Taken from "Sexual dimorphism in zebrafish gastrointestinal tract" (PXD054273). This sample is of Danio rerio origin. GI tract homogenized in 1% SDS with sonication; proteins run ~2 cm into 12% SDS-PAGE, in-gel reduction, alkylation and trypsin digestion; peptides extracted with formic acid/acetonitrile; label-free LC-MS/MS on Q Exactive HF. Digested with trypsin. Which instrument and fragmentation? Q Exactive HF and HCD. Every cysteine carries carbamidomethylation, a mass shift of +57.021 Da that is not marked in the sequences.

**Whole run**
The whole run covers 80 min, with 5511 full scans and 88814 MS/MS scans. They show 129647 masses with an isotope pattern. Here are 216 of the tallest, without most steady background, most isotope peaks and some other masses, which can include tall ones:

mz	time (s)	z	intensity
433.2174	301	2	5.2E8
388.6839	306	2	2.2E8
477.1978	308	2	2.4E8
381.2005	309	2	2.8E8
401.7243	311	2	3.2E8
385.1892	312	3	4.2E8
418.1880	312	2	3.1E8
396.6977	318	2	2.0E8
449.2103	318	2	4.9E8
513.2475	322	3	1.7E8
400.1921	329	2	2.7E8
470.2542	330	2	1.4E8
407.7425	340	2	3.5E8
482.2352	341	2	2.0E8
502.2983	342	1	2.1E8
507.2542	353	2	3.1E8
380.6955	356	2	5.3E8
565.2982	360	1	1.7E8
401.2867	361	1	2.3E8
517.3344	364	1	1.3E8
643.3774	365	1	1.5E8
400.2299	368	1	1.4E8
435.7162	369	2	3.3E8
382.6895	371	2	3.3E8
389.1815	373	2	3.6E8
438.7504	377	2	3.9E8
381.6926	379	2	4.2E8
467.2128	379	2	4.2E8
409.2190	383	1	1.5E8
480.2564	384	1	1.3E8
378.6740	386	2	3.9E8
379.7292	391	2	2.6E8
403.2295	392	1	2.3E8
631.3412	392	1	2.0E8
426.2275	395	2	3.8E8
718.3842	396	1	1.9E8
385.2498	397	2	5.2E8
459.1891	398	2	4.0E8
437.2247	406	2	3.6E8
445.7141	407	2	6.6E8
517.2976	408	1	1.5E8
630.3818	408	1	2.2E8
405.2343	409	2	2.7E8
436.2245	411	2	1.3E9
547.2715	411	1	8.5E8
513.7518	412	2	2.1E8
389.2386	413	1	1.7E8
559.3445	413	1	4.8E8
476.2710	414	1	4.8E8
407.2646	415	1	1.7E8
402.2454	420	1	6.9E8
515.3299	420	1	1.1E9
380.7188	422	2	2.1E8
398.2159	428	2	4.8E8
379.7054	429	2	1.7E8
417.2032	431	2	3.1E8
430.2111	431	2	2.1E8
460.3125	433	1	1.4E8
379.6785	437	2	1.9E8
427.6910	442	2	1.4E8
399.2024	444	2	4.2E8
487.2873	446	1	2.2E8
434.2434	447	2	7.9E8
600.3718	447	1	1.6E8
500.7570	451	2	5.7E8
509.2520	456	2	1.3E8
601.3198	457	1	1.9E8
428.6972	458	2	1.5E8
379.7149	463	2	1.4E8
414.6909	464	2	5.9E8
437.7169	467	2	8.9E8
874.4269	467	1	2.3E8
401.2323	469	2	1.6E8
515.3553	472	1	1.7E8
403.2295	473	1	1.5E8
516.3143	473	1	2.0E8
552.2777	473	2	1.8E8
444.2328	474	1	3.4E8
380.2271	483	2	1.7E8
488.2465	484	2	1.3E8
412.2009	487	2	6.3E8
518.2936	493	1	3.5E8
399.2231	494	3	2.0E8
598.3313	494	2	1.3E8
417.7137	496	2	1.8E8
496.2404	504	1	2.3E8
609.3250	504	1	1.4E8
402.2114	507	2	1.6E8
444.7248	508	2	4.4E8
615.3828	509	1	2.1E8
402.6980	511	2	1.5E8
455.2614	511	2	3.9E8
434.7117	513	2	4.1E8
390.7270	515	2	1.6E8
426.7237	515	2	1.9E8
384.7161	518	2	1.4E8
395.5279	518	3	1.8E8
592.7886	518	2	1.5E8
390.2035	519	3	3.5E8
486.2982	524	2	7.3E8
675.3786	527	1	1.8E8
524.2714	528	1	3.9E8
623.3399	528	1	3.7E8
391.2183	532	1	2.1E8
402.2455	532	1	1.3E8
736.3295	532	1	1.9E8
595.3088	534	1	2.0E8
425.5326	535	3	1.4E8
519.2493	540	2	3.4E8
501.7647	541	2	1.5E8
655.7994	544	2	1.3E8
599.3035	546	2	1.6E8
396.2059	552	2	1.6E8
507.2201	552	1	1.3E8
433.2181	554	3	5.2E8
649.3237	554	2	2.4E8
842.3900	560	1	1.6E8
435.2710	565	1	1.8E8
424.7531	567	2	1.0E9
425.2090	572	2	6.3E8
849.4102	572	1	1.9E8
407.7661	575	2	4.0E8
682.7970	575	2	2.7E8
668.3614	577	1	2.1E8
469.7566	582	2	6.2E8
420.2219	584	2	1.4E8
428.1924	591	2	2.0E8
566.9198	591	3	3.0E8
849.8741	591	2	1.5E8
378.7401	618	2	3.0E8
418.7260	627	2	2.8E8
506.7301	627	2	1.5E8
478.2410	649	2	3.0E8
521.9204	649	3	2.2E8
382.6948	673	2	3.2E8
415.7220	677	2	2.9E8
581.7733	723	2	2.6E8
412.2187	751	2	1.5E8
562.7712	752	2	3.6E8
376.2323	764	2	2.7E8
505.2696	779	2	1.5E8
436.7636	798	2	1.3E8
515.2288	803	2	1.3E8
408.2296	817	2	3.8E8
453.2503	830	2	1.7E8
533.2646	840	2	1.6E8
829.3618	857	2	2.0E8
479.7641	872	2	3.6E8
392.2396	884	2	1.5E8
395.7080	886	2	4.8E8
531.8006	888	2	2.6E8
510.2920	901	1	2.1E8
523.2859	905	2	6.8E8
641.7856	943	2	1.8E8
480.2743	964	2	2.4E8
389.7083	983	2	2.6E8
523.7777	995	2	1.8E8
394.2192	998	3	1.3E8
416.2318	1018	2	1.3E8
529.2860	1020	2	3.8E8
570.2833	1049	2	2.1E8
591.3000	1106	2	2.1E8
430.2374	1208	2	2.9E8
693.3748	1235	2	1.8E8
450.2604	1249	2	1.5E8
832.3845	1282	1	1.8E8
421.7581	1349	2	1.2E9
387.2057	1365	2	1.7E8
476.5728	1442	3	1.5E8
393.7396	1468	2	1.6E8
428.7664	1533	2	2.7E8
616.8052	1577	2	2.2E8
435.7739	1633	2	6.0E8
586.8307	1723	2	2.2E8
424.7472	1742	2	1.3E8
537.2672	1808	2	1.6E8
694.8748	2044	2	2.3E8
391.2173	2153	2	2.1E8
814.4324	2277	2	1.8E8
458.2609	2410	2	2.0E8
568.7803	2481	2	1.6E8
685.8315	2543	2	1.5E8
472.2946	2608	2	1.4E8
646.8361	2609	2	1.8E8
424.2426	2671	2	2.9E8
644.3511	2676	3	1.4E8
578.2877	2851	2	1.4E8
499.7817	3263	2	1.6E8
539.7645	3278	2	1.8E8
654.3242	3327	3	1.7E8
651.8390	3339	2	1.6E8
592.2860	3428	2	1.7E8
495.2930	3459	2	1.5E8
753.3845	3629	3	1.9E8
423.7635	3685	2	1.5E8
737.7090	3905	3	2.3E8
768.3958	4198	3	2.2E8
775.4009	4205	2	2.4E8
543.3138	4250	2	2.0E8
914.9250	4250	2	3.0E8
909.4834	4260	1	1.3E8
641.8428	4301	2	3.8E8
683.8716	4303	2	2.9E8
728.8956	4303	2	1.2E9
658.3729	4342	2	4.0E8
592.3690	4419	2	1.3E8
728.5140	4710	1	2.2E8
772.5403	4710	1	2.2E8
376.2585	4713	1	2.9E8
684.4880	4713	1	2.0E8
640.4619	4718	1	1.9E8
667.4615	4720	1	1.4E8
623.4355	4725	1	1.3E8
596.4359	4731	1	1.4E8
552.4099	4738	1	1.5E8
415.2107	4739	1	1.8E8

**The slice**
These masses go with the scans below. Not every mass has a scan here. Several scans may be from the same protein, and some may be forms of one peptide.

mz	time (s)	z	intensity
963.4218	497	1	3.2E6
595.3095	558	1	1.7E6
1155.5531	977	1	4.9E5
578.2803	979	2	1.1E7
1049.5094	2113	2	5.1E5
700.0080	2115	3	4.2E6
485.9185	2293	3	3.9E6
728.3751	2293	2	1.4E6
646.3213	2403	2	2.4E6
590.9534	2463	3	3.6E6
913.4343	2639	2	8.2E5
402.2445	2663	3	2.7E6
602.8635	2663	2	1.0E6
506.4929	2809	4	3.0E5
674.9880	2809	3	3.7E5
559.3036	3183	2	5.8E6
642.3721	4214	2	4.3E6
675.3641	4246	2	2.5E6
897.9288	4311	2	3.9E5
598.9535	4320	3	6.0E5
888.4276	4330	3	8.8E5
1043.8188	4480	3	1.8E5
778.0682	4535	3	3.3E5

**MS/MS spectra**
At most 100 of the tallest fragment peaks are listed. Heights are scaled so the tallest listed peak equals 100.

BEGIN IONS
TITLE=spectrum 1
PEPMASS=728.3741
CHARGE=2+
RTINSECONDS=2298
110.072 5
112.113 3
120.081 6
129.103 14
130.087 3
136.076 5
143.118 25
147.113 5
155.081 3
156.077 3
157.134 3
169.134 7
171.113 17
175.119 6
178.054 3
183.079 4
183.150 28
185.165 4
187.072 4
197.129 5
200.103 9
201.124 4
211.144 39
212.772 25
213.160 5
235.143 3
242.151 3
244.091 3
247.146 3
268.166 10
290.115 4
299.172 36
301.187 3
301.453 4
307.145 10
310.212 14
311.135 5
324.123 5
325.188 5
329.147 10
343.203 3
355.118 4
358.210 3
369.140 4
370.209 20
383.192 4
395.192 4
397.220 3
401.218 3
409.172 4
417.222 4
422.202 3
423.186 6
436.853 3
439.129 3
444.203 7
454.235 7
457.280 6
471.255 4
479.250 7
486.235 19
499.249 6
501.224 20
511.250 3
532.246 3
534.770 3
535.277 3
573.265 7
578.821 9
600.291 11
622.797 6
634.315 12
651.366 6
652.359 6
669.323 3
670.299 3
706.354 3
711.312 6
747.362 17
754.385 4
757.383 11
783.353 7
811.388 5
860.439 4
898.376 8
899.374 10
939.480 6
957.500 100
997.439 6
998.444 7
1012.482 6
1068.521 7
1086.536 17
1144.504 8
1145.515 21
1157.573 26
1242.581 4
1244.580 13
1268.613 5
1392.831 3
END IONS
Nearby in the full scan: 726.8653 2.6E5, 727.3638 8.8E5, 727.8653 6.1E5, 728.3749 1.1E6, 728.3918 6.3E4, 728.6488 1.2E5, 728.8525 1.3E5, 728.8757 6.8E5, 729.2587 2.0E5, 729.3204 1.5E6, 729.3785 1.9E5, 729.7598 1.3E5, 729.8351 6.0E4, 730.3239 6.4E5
Peak labels: 110.072 [imm H], 120.081 [imm F], 129.103 [y1-H2O], 130.087 [y1-NH3], 143.118 [a2], 147.113 [y1], 171.113 [b2], 183.150 [int PL-CO], 200.103 [int QA], 211.144 [int PL], 242.151 [int IQ], 247.146 [int FV], 290.115 [y2-NH3], 299.172 [b3], 307.145 [y2], 311.135 [int QAE-H2O], 329.147 [int QAE], 355.118 [int GHC], 358.210 [int PLF], 370.209 [b4], 444.203 [y3], 457.280 [int PLFV], 471.255 [a5], 479.250 [y8++], 499.249 [b5], 501.224 [y4], 534.770 [y9-H2O++], 600.291 [y5], 634.315 [y11-H2O++], 651.366 [int PLFVGH], 747.362 [y6], 860.439 [y7], 957.500 [y8], 1068.521 [y9-H2O], 1086.536 [y9], 1157.573 [y10], 1268.613 [y11-NH3]
Rank 1: GIQAEPLFVGHCK (prob. 99%)
From: Beta-hexosaminidase (hexa, Q567F4)

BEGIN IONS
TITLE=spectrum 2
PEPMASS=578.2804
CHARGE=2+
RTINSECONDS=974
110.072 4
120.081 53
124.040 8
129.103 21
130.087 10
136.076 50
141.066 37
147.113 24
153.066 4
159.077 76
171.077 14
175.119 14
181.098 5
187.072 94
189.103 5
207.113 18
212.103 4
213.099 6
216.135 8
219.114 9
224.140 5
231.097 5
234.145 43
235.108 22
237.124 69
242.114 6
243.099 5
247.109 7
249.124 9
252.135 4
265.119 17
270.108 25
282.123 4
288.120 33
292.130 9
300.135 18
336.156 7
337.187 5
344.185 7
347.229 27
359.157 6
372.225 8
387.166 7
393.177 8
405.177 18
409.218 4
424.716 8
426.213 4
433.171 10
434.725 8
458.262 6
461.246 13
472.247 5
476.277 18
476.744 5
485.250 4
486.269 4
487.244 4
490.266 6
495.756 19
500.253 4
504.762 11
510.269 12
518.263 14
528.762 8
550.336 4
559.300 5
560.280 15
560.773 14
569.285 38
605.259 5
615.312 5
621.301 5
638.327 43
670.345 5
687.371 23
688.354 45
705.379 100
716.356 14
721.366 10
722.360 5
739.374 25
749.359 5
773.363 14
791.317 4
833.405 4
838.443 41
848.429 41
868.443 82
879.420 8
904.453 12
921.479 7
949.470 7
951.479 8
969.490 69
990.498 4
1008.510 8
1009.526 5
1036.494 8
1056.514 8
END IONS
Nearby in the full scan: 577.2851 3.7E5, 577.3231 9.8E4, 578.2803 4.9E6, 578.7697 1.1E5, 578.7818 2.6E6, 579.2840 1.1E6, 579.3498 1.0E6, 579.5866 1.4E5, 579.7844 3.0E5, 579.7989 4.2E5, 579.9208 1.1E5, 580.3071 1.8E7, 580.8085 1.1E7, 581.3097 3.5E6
Peak labels: 129.103 [y1-H2O], 130.087 [y1-NH3], 136.076 [imm Y], 147.113 [y1], 159.077 [a2], 187.072 [b2], 216.135 [y2-H2O], 231.097 [int ET], 234.145 [y2], 237.124 [int TY-CO], 247.109 [int TY-H2O], 265.119 [int TY], 270.108 [b3-H2O], 288.120 [b3], 292.130 [int YQ], 344.185 [y6-H2O++], 347.229 [y3], 359.157 [int QTE], 393.177 [int TYQ], 426.213 [y7-NH3++], 433.171 [b4-H2O], 434.725 [y7++], 458.262 [y4-H2O], 476.277 [y4], 485.250 [y8++], 687.371 [y6-H2O], 688.354 [y6-NH3], 705.379 [y6], 791.317 [b7-H2O], 868.443 [y7], 951.479 [y8-H2O], 969.490 [y8]
Rank 1: GETYQTELSK (prob. 99%)
From: Beta-hexosaminidase (hexa, Q567F4)

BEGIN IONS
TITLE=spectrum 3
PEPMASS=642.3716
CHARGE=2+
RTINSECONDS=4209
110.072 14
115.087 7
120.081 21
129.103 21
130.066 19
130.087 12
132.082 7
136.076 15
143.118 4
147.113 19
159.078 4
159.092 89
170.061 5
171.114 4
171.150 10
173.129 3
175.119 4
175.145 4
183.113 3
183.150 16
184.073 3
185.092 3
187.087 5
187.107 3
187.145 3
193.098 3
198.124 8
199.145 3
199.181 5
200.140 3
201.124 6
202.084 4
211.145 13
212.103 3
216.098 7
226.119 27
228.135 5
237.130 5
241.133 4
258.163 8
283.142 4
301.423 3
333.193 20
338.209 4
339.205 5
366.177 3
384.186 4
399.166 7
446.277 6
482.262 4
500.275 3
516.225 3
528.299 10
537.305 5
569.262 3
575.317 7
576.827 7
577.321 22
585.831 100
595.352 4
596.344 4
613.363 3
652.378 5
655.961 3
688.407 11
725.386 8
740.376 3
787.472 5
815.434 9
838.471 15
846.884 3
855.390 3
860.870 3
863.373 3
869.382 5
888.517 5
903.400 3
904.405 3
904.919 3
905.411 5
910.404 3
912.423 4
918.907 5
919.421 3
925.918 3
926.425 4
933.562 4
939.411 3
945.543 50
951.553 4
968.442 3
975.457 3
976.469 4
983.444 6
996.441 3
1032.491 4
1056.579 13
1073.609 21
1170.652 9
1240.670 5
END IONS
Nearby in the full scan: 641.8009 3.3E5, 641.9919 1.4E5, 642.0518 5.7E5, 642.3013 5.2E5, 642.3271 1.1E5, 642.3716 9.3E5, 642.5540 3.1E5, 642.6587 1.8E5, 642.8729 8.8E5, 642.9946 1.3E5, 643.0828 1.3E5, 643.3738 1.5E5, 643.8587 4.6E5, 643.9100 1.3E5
Peak labels: 129.103 [y1-H2O], 130.087 [y1-NH3], 147.113 [y1], 159.078 [int GT], 159.092 [imm W], 173.129 [int TV-CO], 183.113 [int TV-H2O], 183.150 [a2], 198.124 [int PQ-CO], 201.124 [int TV], 211.145 [b2], 226.119 [int PQ], 283.142 [int PQG], 333.193 [y2], 339.205 [b3], 384.186 [int PQGT], 446.277 [y3], 528.299 [y9-H2O++], 537.305 [y9++], 575.317 [y4], 576.827 [y10-H2O++], 577.321 [y10-NH3++], 585.831 [y10++], 596.344 [b6], 688.407 [y5], 787.472 [y6], 838.471 [b8], 888.517 [y7], 945.543 [y8], 951.553 [b9], 1056.579 [y9-NH3], 1073.609 [y9], 1170.652 [y10]
Rank 1: IPQGTVLEIWK (prob. 99%)
From: Beta-hexosaminidase (hexa, Q567F4)

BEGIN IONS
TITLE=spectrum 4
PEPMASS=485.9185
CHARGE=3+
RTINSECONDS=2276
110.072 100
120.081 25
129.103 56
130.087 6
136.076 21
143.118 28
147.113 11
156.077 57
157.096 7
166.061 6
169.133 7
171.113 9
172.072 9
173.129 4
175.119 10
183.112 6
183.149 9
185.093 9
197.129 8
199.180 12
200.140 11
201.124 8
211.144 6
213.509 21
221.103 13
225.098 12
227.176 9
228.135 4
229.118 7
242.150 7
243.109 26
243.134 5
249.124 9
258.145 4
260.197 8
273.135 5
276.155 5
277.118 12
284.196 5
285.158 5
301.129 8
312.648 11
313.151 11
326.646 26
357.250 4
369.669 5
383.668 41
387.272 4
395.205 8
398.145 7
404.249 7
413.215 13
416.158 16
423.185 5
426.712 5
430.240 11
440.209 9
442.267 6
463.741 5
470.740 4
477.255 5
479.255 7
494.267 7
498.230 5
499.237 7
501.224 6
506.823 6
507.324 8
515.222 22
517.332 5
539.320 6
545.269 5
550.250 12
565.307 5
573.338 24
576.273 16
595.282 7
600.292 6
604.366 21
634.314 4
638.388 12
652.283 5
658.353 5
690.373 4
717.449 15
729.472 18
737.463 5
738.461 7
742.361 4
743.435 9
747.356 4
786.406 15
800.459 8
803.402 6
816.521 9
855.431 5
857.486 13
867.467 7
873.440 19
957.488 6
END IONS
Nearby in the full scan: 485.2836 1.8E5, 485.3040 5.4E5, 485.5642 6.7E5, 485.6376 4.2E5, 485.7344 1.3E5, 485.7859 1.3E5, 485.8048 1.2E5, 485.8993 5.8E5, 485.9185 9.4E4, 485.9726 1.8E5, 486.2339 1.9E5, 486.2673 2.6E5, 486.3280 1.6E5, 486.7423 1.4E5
The same neutral mass as scan 1, in a different charge state and at about the same time. The peaks in common include scan 1's b2, y1, y4, y5, y6, y8 and y8++.
Peak labels: 110.072 [imm H], 120.081 [imm F], 129.103 [y1-H2O], 130.087 [y1-NH3], 143.118 [a2], 147.113 [y1], 171.113 [b2], 470.740 [y8-NH3++], 479.255 [y8++], 501.224 [y4], 600.292 [y5], 634.314 [y11-H2O++], 747.356 [y6], 957.488 [y8]
Rank 1: GIQAEPLFVGHCK (prob. 95%)
From: Beta-hexosaminidase (hexa, Q567F4)

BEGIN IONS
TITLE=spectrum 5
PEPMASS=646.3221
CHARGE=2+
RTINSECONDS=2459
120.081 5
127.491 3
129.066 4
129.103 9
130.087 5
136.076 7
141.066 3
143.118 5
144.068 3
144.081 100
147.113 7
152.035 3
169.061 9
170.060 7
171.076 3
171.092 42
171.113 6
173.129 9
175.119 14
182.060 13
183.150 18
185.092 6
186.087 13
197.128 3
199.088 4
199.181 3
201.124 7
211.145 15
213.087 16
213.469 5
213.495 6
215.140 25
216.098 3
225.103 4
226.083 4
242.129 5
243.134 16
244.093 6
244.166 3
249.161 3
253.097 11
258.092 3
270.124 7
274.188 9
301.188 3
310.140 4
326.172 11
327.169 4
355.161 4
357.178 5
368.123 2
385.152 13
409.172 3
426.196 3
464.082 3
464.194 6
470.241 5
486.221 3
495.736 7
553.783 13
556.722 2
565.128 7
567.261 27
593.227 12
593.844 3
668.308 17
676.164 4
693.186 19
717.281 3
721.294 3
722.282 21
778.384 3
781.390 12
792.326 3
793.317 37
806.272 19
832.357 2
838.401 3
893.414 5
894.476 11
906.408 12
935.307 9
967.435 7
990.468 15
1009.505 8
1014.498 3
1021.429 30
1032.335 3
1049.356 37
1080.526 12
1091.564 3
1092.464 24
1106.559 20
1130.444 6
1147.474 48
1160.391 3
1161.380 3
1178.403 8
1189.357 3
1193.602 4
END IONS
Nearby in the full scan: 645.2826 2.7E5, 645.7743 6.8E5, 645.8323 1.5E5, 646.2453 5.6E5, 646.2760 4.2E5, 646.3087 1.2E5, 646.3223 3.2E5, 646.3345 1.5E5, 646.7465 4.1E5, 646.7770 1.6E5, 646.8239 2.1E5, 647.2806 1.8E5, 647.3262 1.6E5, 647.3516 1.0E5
Peak labels: 129.103 [y1-H2O], 130.087 [y1-NH3], 136.076 [imm Y], 147.113 [y1], 169.061 [b2-NH3], 186.087 [b2], 553.783 [y9++], 567.261 [y4], 668.308 [y5], 781.390 [y6], 894.476 [y7], 1009.505 [y8], 1106.559 [y9]
Rank 1: GQPDLLTPCYK (prob. 90%)
From: Beta-hexosaminidase (hexa, Q567F4)

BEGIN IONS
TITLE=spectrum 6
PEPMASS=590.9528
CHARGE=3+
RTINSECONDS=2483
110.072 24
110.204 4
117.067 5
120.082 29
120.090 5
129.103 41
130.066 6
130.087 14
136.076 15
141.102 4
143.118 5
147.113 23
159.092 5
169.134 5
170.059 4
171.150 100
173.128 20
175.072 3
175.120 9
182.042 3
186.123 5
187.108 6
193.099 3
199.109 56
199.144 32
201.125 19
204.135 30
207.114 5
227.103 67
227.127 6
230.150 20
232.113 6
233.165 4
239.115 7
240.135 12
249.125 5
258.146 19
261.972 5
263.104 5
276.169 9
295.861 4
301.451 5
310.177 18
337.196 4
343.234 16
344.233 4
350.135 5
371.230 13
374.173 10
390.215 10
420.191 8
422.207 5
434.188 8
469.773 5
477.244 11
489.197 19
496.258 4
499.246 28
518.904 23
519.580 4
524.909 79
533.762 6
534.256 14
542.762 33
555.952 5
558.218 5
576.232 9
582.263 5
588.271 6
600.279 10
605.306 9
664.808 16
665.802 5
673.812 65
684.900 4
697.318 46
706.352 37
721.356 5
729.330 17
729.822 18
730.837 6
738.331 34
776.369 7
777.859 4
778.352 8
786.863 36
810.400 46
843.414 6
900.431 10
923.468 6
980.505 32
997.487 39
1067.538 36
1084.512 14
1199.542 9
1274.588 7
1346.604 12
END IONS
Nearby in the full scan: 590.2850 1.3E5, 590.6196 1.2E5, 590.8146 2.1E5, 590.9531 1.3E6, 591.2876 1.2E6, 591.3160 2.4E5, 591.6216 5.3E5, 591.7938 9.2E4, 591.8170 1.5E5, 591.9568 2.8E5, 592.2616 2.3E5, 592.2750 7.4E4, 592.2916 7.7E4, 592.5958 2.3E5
Peak labels: 110.072 [imm H], 120.082 [imm F], 129.103 [y1-H2O], 130.087 [y1-NH3], 147.113 [y1], 159.092 [imm W], 171.150 [a2], 186.123 [y2-H2O], 187.108 [y2-NH3], 199.109 [int PE-CO], 199.144 [b2], 204.135 [y2], 227.103 [int PE], 239.115 [int HT], 263.104 [int FD], 350.135 [int FDS], 374.173 [int PEF], 390.215 [y3], 422.207 [y7++], 477.244 [y4], 489.197 [int PEFD], 499.246 [y9++], 524.909 [y14+++], 533.762 [y10-H2O++], 534.256 [y10-NH3++], 542.762 [y10++], 576.232 [int PEFDS], 588.271 [y5-NH3], 600.279 [y11++], 605.306 [y5], 664.808 [y12-H2O++], 673.812 [y12++], 706.352 [y6], 729.330 [y13-H2O++], 729.822 [y13-NH3++], 738.331 [y13++], 777.859 [y14-H2O++], 778.352 [y14-NH3++], 786.863 [y14++], 843.414 [y7], 900.431 [y8], 997.487 [y9], 1084.512 [y10], 1199.542 [y11], 1346.604 [y12]
Rank 1: VVPEFDSPGHTQSWGK (prob. 99%)
From: Beta-hexosaminidase (hexa, Q567F4)
Likely co-fragmented peptide: ISGLIYEETR [z=2] - 175.120 [y1], 201.125 [b2], 258.146 [b3], 276.169 [y2], 371.230 [b4], 697.318 [y5], 810.400 [y6], 980.505 [y8], 1067.538 [y9]

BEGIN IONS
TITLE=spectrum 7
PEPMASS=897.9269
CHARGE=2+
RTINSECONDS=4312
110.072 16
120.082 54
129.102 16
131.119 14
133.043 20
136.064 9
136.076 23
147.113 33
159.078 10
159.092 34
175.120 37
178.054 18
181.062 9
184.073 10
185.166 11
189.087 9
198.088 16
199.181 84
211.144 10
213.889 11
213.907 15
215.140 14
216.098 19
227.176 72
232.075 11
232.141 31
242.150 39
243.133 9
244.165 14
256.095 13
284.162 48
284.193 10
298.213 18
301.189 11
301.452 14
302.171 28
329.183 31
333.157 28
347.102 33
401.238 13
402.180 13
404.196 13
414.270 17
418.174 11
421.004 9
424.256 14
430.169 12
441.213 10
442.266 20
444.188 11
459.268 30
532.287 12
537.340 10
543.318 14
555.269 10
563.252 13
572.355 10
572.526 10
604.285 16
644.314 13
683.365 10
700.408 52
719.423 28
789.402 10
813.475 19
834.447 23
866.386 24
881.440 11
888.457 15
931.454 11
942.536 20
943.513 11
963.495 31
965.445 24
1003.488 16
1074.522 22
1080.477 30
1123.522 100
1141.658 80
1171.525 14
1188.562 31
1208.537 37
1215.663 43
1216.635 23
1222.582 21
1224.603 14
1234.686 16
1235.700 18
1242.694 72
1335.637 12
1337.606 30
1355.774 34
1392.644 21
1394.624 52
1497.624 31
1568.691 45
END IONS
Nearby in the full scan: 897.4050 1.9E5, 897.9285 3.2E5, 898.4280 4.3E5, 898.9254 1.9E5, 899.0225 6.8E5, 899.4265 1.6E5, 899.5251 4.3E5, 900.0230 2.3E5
Peak labels: 110.072 [imm H], 120.082 [imm F], 136.076 [imm Y], 159.092 [imm W], 175.120 [y1], 189.087 [b2], 284.162 [b3-H2O], 302.171 [b3], 401.238 [b4], 441.213 [y3], 604.285 [y4], 866.386 [y6], 965.445 [y7], 1080.477 [y8], 1208.537 [y9], 1337.606 [b11-NH3], 1394.624 [y10]
Rank 1: TSIVWQDVFDYHER (prob. 99%)
From: Beta-hexosaminidase (hexa, Q567F4)
Likely co-fragmented peptide: LIACDVCEDFINIGR [z=2] - 227.176 [b2], 232.141 [y2], 298.213 [b3], 459.268 [y4], 572.355 [y5], 719.423 [y6], 834.447 [y7], 963.495 [y8], 1123.522 [y9], 1568.691 [y13]

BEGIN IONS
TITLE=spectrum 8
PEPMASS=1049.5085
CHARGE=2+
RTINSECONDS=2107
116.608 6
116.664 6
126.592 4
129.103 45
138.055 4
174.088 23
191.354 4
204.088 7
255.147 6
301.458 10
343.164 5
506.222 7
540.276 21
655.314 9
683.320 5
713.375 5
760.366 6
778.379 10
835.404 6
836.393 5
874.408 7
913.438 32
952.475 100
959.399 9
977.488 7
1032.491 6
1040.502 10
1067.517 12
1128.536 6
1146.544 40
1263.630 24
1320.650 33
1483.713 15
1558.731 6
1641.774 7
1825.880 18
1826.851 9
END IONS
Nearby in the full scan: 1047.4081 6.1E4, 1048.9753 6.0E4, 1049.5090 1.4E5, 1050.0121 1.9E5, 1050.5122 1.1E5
Peak labels: 255.147 [b3-H2O], 343.164 [int PSGT], 540.276 [y4], 655.314 [y5], 760.366 [b8-H2O], 778.379 [b8], 835.404 [b9], 913.438 [y17++], 952.475 [y8], 977.488 [y18++], 1040.502 [precursor-H2O++], 1067.517 [y9], 1128.536 [b12-H2O], 1146.544 [b12], 1263.630 [y11], 1320.650 [y12], 1483.713 [y13], 1558.731 [b16], 1641.774 [y15], 1825.880 [y17]
Rank 1: GSKPSGTYGPVDPTVDTTYR (prob. 99%)
From: a variant or close relative of Beta-hexosaminidase (hexa, Q567F4)

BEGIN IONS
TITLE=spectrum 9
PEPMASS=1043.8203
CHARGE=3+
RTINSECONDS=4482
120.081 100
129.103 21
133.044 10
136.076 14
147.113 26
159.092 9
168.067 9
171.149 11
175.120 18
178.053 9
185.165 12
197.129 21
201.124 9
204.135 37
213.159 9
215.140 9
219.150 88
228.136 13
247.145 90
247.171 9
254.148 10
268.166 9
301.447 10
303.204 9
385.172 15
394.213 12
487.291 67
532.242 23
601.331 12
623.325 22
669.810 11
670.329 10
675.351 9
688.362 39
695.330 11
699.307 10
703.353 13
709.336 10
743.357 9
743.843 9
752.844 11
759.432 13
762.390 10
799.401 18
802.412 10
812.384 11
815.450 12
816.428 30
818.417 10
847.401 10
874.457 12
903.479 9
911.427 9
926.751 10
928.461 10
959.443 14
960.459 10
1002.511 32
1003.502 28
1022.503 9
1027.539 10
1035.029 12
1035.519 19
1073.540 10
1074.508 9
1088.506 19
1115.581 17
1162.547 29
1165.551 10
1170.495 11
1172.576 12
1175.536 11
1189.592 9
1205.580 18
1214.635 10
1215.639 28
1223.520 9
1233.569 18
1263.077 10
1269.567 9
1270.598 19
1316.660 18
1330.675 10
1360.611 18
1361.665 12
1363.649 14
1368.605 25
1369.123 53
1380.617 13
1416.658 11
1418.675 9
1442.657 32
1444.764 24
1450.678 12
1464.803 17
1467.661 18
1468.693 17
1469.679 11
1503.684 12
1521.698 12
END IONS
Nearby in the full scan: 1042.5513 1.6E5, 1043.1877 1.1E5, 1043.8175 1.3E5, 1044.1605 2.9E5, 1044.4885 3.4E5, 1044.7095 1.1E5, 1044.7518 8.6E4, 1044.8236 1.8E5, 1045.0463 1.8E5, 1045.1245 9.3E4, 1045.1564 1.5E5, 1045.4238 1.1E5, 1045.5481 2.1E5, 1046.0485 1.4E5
Peak labels: 120.081 [imm F], 129.103 [y1-H2O], 133.044 [imm C(cam)], 136.076 [imm Y], 147.113 [y1], 159.092 [imm W], 204.135 [y2], 219.150 [a2], 228.136 [int LGG], 247.145 [b2], 303.204 [y3], 394.213 [b3], 487.291 [y5], 601.331 [y6], 688.362 [y7], 699.307 [int PDSYVH], 799.401 [y8-NH3], 816.428 [y8], 1002.511 [y9], 1074.508 [b9-H2O], 1162.547 [y10], 1205.580 [b10], 1233.569 [y11], 1368.605 [y25++], 1380.617 [y12], 1416.658 [b13-H2O], 1467.661 [y13]
Rank 1: FVFPDSYVHLGGDEVSFACWQSNPSVGK (prob. 99%)
From: Beta-hexosaminidase (hexa, Q567F4)

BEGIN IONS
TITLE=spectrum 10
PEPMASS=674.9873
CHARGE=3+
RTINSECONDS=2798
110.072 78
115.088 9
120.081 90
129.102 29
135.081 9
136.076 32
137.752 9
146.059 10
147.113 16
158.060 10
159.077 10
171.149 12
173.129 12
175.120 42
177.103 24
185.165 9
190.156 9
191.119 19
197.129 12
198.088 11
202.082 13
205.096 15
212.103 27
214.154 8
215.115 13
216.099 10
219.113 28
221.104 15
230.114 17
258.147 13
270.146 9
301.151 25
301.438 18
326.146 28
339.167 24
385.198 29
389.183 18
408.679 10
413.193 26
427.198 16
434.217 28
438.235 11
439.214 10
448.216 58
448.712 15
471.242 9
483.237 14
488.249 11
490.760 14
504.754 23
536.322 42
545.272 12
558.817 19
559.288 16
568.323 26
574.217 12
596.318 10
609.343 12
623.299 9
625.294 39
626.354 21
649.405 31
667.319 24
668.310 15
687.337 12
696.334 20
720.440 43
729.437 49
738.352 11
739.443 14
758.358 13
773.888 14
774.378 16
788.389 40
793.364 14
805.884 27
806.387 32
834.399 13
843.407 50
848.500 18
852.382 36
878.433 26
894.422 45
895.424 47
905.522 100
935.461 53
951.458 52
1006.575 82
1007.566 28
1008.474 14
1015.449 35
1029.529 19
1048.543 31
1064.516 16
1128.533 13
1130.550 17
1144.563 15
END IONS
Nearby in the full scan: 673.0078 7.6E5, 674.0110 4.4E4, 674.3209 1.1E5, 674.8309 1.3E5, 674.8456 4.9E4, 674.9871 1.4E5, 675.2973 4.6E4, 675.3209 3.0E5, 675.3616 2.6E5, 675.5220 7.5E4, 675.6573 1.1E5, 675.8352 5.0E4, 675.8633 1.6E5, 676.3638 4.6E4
Peak labels: 110.072 [imm H], 120.081 [imm F], 136.076 [imm Y], 175.120 [y1], 385.198 [a4], 413.193 [b4], 439.214 [b8-H2O++], 448.216 [b8++], 483.237 [int HPFT], 504.754 [b9++], 596.318 [int PFTHI], 687.337 [y6-CH4SO], 758.358 [b7], 773.888 [y13-CH4SO++], 788.389 [y7-CH4SO], 793.364 [b14-NH3++], 805.884 [y13++], 806.387 [y13++ 13C], 852.382 [y7], 895.424 [b8], 1015.449 [y8], 1128.533 [y9]
Rank 1: GAFHPFTHIYTQSDVM(ox)R (prob. 90%)
From: Beta-hexosaminidase (hexa, Q567F4)
Likely co-fragmented peptide: GGTQTGQALTFIR [z=2] - 216.099 [b3], 536.322 [y4], 649.405 [y5], 720.440 [y6], 848.500 [y7], 905.522 [y8]

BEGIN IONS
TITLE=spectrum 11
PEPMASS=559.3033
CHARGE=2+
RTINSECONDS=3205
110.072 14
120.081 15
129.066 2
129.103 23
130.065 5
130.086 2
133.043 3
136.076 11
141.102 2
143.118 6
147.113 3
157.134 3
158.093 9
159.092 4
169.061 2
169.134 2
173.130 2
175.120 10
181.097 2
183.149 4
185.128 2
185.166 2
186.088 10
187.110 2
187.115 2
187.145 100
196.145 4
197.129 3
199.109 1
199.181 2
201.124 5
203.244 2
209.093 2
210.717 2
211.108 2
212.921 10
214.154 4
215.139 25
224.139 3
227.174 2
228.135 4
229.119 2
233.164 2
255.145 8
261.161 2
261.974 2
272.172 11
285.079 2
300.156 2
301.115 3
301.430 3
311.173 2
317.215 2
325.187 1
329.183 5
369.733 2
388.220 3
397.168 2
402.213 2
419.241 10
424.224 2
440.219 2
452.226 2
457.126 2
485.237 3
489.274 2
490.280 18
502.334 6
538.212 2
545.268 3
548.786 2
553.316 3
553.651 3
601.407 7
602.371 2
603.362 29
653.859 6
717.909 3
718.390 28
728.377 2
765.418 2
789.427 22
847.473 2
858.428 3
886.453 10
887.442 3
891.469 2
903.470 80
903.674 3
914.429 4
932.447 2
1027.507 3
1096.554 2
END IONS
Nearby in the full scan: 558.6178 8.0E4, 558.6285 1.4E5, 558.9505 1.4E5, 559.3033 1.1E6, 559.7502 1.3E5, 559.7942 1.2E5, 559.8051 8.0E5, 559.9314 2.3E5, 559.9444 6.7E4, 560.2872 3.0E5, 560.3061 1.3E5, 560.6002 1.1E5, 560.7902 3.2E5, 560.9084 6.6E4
Peak labels: 120.081 [imm F], 157.134 [int LA-CO], 158.093 [y1-NH3], 175.120 [y1], 185.128 [int LA], 186.088 [int NA], 187.145 [a2], 197.129 [b2-H2O], 201.124 [int DL-CO], 215.139 [b2], 228.135 [int LN], 229.119 [int DL], 255.145 [y2-NH3], 272.172 [y2], 300.156 [int ADL], 301.115 [int NAD], 311.173 [b3-H2O], 329.183 [b3], 402.213 [y3-NH3], 419.241 [y3], 490.280 [y4], 603.362 [y5], 718.390 [y6], 789.427 [y7], 903.470 [y8]
Rank 1: TLNADLAFPR (prob. 99%)
From: Beta-hexosaminidase (hexa, Q567F4)

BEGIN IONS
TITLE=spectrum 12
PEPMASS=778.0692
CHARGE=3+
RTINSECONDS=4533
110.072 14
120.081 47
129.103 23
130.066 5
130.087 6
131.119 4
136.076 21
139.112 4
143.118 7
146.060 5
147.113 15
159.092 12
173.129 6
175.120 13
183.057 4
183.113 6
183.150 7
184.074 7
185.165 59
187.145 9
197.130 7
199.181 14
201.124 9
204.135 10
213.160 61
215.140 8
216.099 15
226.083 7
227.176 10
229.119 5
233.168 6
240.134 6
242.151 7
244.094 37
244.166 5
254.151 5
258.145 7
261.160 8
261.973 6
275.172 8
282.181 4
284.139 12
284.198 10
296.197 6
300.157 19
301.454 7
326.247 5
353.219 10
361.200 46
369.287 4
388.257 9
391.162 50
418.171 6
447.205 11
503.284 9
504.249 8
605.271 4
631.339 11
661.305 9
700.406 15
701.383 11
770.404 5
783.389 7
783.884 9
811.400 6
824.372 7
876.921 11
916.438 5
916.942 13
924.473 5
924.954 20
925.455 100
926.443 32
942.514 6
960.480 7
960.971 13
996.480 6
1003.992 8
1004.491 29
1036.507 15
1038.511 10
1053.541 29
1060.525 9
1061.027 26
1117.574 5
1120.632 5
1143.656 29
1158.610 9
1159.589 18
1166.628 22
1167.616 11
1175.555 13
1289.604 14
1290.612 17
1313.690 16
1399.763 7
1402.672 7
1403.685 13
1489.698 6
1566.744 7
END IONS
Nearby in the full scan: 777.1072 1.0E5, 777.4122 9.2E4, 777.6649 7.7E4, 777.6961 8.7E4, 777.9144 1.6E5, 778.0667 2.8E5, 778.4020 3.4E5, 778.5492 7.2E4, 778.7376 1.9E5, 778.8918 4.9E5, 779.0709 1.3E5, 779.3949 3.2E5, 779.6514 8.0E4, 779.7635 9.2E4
Peak labels: 110.072 [imm H], 136.076 [imm Y], 159.092 [imm W], 175.120 [y1], 185.165 [a2], 213.160 [b2], 326.247 [b3], 361.200 [y2], 447.205 [int PWY], 661.305 [y5], 783.389 [y12++], 783.884 [y12++ 13C], 824.372 [y6], 916.438 [y14-NH3++], 924.954 [y14++], 960.480 [y15++], 1003.992 [y16++], 1038.511 [y8], 1060.525 [y17++], 1175.555 [y9], 1289.604 [y10], 1290.612 [y10 13C], 1402.672 [y11]
Rank 1: VLLSAPWYINHITYGQDWR (prob. 99%)
From: Beta-hexosaminidase (hexa, Q567F4)

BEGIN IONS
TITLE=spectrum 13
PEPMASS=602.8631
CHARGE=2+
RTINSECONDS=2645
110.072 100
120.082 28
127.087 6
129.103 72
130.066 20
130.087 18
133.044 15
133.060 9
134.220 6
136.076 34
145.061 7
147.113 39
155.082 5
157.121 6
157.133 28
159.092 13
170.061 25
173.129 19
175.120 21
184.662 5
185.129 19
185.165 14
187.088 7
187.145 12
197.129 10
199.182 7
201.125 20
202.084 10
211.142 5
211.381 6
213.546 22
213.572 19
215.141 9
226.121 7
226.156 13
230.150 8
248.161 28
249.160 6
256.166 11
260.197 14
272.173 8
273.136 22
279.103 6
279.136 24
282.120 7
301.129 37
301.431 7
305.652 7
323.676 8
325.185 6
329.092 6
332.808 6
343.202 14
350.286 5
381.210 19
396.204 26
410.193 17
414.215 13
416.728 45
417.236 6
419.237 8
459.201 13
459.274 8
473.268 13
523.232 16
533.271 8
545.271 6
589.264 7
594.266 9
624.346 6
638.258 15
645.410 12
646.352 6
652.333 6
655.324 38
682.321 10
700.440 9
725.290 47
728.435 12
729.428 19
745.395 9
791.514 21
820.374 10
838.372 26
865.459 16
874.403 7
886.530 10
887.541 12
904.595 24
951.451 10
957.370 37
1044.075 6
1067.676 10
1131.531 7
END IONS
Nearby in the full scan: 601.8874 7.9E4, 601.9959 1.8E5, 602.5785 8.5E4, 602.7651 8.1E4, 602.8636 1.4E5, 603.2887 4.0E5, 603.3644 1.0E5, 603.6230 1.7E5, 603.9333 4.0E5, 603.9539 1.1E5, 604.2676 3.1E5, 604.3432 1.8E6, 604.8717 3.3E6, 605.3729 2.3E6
Peak labels: 110.072 [imm H], 129.103 [y1-H2O], 130.087 [y1-NH3], 136.076 [imm Y], 147.113 [y1], 260.197 [y2], 273.136 [a2], 301.129 [b2], 381.210 [b6++], 396.204 [b3-H2O], 414.215 [b3], 416.728 [b7++], 419.237 [int PLHA], 473.268 [b8++], 624.346 [b5], 645.410 [int PLHAIL], 791.514 [y7], 904.595 [y8], 1067.676 [y9]
Rank 1: HYLPLHAILK (prob. 99%)
From: Beta-hexosaminidase (hexa, Q567F4)

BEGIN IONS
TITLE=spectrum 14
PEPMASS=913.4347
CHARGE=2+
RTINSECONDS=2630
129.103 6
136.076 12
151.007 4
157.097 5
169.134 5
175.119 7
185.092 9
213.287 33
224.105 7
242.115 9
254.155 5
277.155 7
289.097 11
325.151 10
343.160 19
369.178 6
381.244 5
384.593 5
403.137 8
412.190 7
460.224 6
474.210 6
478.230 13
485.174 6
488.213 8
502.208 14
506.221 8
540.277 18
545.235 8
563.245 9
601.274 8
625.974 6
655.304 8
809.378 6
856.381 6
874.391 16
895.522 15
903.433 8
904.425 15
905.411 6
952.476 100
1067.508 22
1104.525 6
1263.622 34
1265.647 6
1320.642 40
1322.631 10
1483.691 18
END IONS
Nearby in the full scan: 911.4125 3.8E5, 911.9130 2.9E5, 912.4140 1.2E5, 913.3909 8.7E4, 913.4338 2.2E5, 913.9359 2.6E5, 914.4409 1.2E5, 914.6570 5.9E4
Relative to scan 8, the neutral mass is about 272.15 Da lighter. Shared peaks include that scan's y4, y5, y8, y9, y11, y12 and y13. Moved by the same mass: that scan's b8 to 506.221 (b5 here), b9 to 563.245 (b6 here), b12 to 874.391 (b9 here).
Peak labels: 136.076 [imm Y], 157.097 [a2], 175.119 [y1], 185.092 [b2], 224.105 [b3-H2O], 242.115 [b3], 325.151 [b4-H2O], 343.160 [b4], 369.178 [int GPVD], 478.230 [a5], 488.213 [b5-H2O], 506.221 [b5], 540.277 [y4], 545.235 [b6-H2O], 563.245 [b6], 655.304 [y5], 856.381 [b9-H2O], 874.391 [b9], 904.425 [precursor-H2O++], 952.476 [y8], 1067.508 [y9], 1263.622 [y11], 1320.642 [y12], 1483.691 [y13]
Rank 1: PSGTYGPVDPTVDTTYR (prob. 99%)
From: Beta-hexosaminidase (hexa, Q567F4)

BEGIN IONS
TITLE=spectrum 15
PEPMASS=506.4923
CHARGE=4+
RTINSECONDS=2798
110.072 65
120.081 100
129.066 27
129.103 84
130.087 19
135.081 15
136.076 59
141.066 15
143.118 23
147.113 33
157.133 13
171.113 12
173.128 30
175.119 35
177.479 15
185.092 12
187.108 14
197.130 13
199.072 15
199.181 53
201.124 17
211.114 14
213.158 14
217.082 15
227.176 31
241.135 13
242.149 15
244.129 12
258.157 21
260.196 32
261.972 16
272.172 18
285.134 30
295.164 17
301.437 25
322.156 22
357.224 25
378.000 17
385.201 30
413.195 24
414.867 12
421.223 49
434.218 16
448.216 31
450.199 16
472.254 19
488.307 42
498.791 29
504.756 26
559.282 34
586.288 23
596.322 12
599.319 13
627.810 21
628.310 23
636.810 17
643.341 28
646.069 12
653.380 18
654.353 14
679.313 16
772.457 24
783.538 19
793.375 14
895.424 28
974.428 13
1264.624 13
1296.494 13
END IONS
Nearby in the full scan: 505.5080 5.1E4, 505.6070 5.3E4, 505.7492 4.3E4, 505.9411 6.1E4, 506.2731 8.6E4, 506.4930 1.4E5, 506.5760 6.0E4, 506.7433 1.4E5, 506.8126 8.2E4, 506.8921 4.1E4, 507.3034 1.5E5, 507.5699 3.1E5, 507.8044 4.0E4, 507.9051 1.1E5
Same neutral mass as scan 10, at another charge and at about the same time. The peaks in common include that scan's b4, b8, b8++, b9++ and y1.
Peak labels: 110.072 [imm H], 120.081 [imm F], 129.066 [b2], 136.076 [imm Y], 175.119 [y1], 211.114 [y3++], 258.157 [y2-CH4SO], 322.156 [y2], 357.224 [y3-CH4SO], 385.201 [a4], 413.195 [b4], 421.223 [y3], 448.216 [b8++], 472.254 [y4-CH4SO], 504.756 [b9++], 559.282 [y5-CH4SO], 586.288 [b10++], 596.322 [int PFTHI], 627.810 [b11-H2O++], 628.310 [b11-H2O++ 13C], 636.810 [b11++], 895.424 [b8]
Rank 1: GAFHPFTHIYTQSDVM(ox)R (prob. 99%)
From: Beta-hexosaminidase (hexa, Q567F4)

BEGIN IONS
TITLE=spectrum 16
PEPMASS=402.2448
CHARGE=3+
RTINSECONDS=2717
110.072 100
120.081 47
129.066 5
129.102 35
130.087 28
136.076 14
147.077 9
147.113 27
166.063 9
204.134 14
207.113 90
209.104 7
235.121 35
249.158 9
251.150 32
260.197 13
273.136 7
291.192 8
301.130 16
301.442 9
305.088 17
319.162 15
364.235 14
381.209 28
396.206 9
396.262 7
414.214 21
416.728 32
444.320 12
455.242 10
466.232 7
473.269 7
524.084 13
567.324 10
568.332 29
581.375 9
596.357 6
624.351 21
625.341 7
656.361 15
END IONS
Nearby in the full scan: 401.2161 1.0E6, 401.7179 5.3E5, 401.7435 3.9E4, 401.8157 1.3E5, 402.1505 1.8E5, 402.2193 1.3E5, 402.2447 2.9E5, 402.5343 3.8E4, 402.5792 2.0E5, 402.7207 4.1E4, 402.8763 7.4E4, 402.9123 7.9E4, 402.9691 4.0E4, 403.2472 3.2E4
The same neutral mass as scan 13, in a different charge state. The peaks in common include scan 13's b2, b3, b5, b6++, b7++, b8++, y1 and y2.
Peak labels: 110.072 [imm H], 129.102 [y1-H2O], 130.087 [y1-NH3], 136.076 [imm Y], 147.113 [y1], 209.104 [int HA], 251.150 [int LH], 260.197 [y2], 273.136 [a2], 291.192 [y5++], 301.130 [b2], 381.209 [b6++], 396.206 [b3-H2O], 396.262 [y7++], 414.214 [b3], 416.728 [b7++], 444.320 [y4], 473.269 [b8++], 581.375 [y5], 596.357 [a5], 624.351 [b5]
Rank 1: HYLPLHAILK (prob. 99%)
From: Beta-hexosaminidase (hexa, Q567F4)

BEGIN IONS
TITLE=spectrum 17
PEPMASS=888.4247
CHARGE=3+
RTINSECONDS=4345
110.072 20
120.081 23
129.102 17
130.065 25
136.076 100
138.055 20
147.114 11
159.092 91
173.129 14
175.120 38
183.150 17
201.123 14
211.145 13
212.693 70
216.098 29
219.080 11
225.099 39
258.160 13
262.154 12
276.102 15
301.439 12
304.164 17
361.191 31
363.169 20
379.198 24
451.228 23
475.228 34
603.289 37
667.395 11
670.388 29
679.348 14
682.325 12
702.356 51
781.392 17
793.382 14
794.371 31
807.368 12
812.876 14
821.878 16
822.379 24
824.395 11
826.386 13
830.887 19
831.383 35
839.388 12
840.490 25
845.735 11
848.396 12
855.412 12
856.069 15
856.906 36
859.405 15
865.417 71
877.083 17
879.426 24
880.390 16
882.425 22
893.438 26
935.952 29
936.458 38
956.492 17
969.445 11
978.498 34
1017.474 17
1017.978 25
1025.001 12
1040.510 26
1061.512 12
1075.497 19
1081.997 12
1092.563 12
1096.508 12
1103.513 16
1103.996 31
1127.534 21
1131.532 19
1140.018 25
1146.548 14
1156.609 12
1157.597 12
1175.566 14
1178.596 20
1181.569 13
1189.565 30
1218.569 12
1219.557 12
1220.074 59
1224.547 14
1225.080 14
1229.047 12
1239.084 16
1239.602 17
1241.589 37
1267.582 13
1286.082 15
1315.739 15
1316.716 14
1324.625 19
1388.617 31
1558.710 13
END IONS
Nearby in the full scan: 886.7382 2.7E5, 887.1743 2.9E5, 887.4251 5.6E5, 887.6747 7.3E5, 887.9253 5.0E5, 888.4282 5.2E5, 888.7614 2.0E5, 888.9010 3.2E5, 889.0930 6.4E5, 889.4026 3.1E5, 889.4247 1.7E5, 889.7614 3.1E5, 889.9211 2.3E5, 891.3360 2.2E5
Peak labels: 120.081 [imm F], 136.076 [imm Y], 175.120 [y1], 304.164 [y2], 451.228 [y6++], 807.368 [y13-NH3++], 821.878 [b17-NH3++], 822.379 [b17-NH3++ 13C], 856.906 [y14-NH3++], 865.417 [y14++], 1040.510 [b20++], 1103.513 [y8], 1146.548 [b12], 1218.569 [y9]
Rank 1: GSKPSGTYGPVDPTVDTTYRFMER at M+2 (prob. 40%); else something unlisted (prob. 60%)
From: a variant or close relative of Beta-hexosaminidase (hexa, Q567F4), if the peptide is right

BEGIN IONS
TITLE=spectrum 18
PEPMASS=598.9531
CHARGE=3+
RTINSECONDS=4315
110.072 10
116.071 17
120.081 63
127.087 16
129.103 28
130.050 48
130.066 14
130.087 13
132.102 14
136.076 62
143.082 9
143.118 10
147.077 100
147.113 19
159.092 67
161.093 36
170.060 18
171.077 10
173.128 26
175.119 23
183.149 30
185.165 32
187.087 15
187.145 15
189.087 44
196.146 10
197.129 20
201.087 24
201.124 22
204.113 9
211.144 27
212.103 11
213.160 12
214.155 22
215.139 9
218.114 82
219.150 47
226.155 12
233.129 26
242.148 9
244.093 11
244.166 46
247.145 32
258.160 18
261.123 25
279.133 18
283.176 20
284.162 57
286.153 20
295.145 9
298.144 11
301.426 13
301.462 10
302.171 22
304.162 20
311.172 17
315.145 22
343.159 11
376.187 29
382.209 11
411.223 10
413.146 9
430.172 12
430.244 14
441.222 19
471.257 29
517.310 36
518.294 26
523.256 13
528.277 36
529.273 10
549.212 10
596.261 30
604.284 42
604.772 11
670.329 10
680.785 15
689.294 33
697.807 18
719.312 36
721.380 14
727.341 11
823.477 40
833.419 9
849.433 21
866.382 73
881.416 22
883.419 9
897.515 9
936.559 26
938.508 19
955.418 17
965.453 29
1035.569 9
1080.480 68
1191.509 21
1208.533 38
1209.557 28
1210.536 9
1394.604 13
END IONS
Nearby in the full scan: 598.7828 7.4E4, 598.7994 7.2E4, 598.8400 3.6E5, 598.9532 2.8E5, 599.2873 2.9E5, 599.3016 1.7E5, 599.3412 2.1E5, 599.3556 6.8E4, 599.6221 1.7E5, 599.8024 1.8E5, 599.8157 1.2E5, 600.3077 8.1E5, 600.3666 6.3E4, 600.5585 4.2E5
Same neutral mass as scan 7, at another charge and at about the same time. Recurring here: scan 7's y1, y3, y4, y6, y7, y8, y9 and y10.
Peak labels: 110.072 [imm H], 120.081 [imm F], 136.076 [imm Y], 159.092 [imm W], 161.093 [a2], 171.077 [b2-H2O], 175.119 [y1], 189.087 [b2], 284.162 [b3-H2O], 286.153 [y2-H2O], 302.171 [b3], 304.162 [y2], 343.159 [int QDV], 430.172 [int WQD], 441.222 [y3], 596.261 [y9-NH3++], 604.284 [y4], 604.772 [y9++], 689.294 [y10-NH3++], 697.807 [y10++], 719.312 [y5], 866.382 [y6], 965.453 [y7], 1080.480 [y8], 1191.509 [y9-NH3], 1208.533 [y9], 1394.604 [y10]
Rank 1: TSIVWQDVFDYHER (prob. 99%)
From: Beta-hexosaminidase (hexa, Q567F4)

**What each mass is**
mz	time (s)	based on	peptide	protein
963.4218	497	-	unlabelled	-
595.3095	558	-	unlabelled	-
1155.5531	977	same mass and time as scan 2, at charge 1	GETYQTELSK	hexa
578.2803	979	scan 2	GETYQTELSK	hexa
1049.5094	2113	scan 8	GSKPSGTYGPVDPTVDTTYR	a variant or close relative of hexa
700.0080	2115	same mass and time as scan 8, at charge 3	GSKPSGTYGPVDPTVDTTYR	a variant or close relative of hexa
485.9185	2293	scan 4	GIQAEPLFVGHCK	hexa
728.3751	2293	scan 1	GIQAEPLFVGHCK	hexa
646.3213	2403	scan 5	GQPDLLTPCYK	hexa
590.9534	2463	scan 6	VVPEFDSPGHTQSWGK	hexa
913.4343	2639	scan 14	PSGTYGPVDPTVDTTYR	hexa
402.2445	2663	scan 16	HYLPLHAILK	hexa
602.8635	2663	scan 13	HYLPLHAILK	hexa
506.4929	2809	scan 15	GAFHPFTHIYTQSDVM(ox)R	hexa
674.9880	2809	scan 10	GAFHPFTHIYTQSDVM(ox)R	hexa
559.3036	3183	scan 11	TLNADLAFPR	hexa
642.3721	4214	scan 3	IPQGTVLEIWK	hexa
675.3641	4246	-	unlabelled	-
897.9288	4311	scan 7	TSIVWQDVFDYHER	hexa
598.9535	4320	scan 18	TSIVWQDVFDYHER	hexa
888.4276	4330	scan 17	GSKPSGTYGPVDPTVDTTYRFMER at M+2 (only a guess)	a variant or close relative of hexa, if the peptide is right
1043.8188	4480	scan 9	FVFPDSYVHLGGDEVSFACWQSNPSVGK	hexa
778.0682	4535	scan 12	VLLSAPWYINHITYGQDWR	hexa

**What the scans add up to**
- Scans 1, 2, 3, 4, 5, 6, 7, 8, 9, 10, 11, 12, 13, 14, 15, 16 and 18: 13 peptides of Beta-hexosaminidase (hexa, Q567F4) or of its close relatives. Scan 17 may belong here too.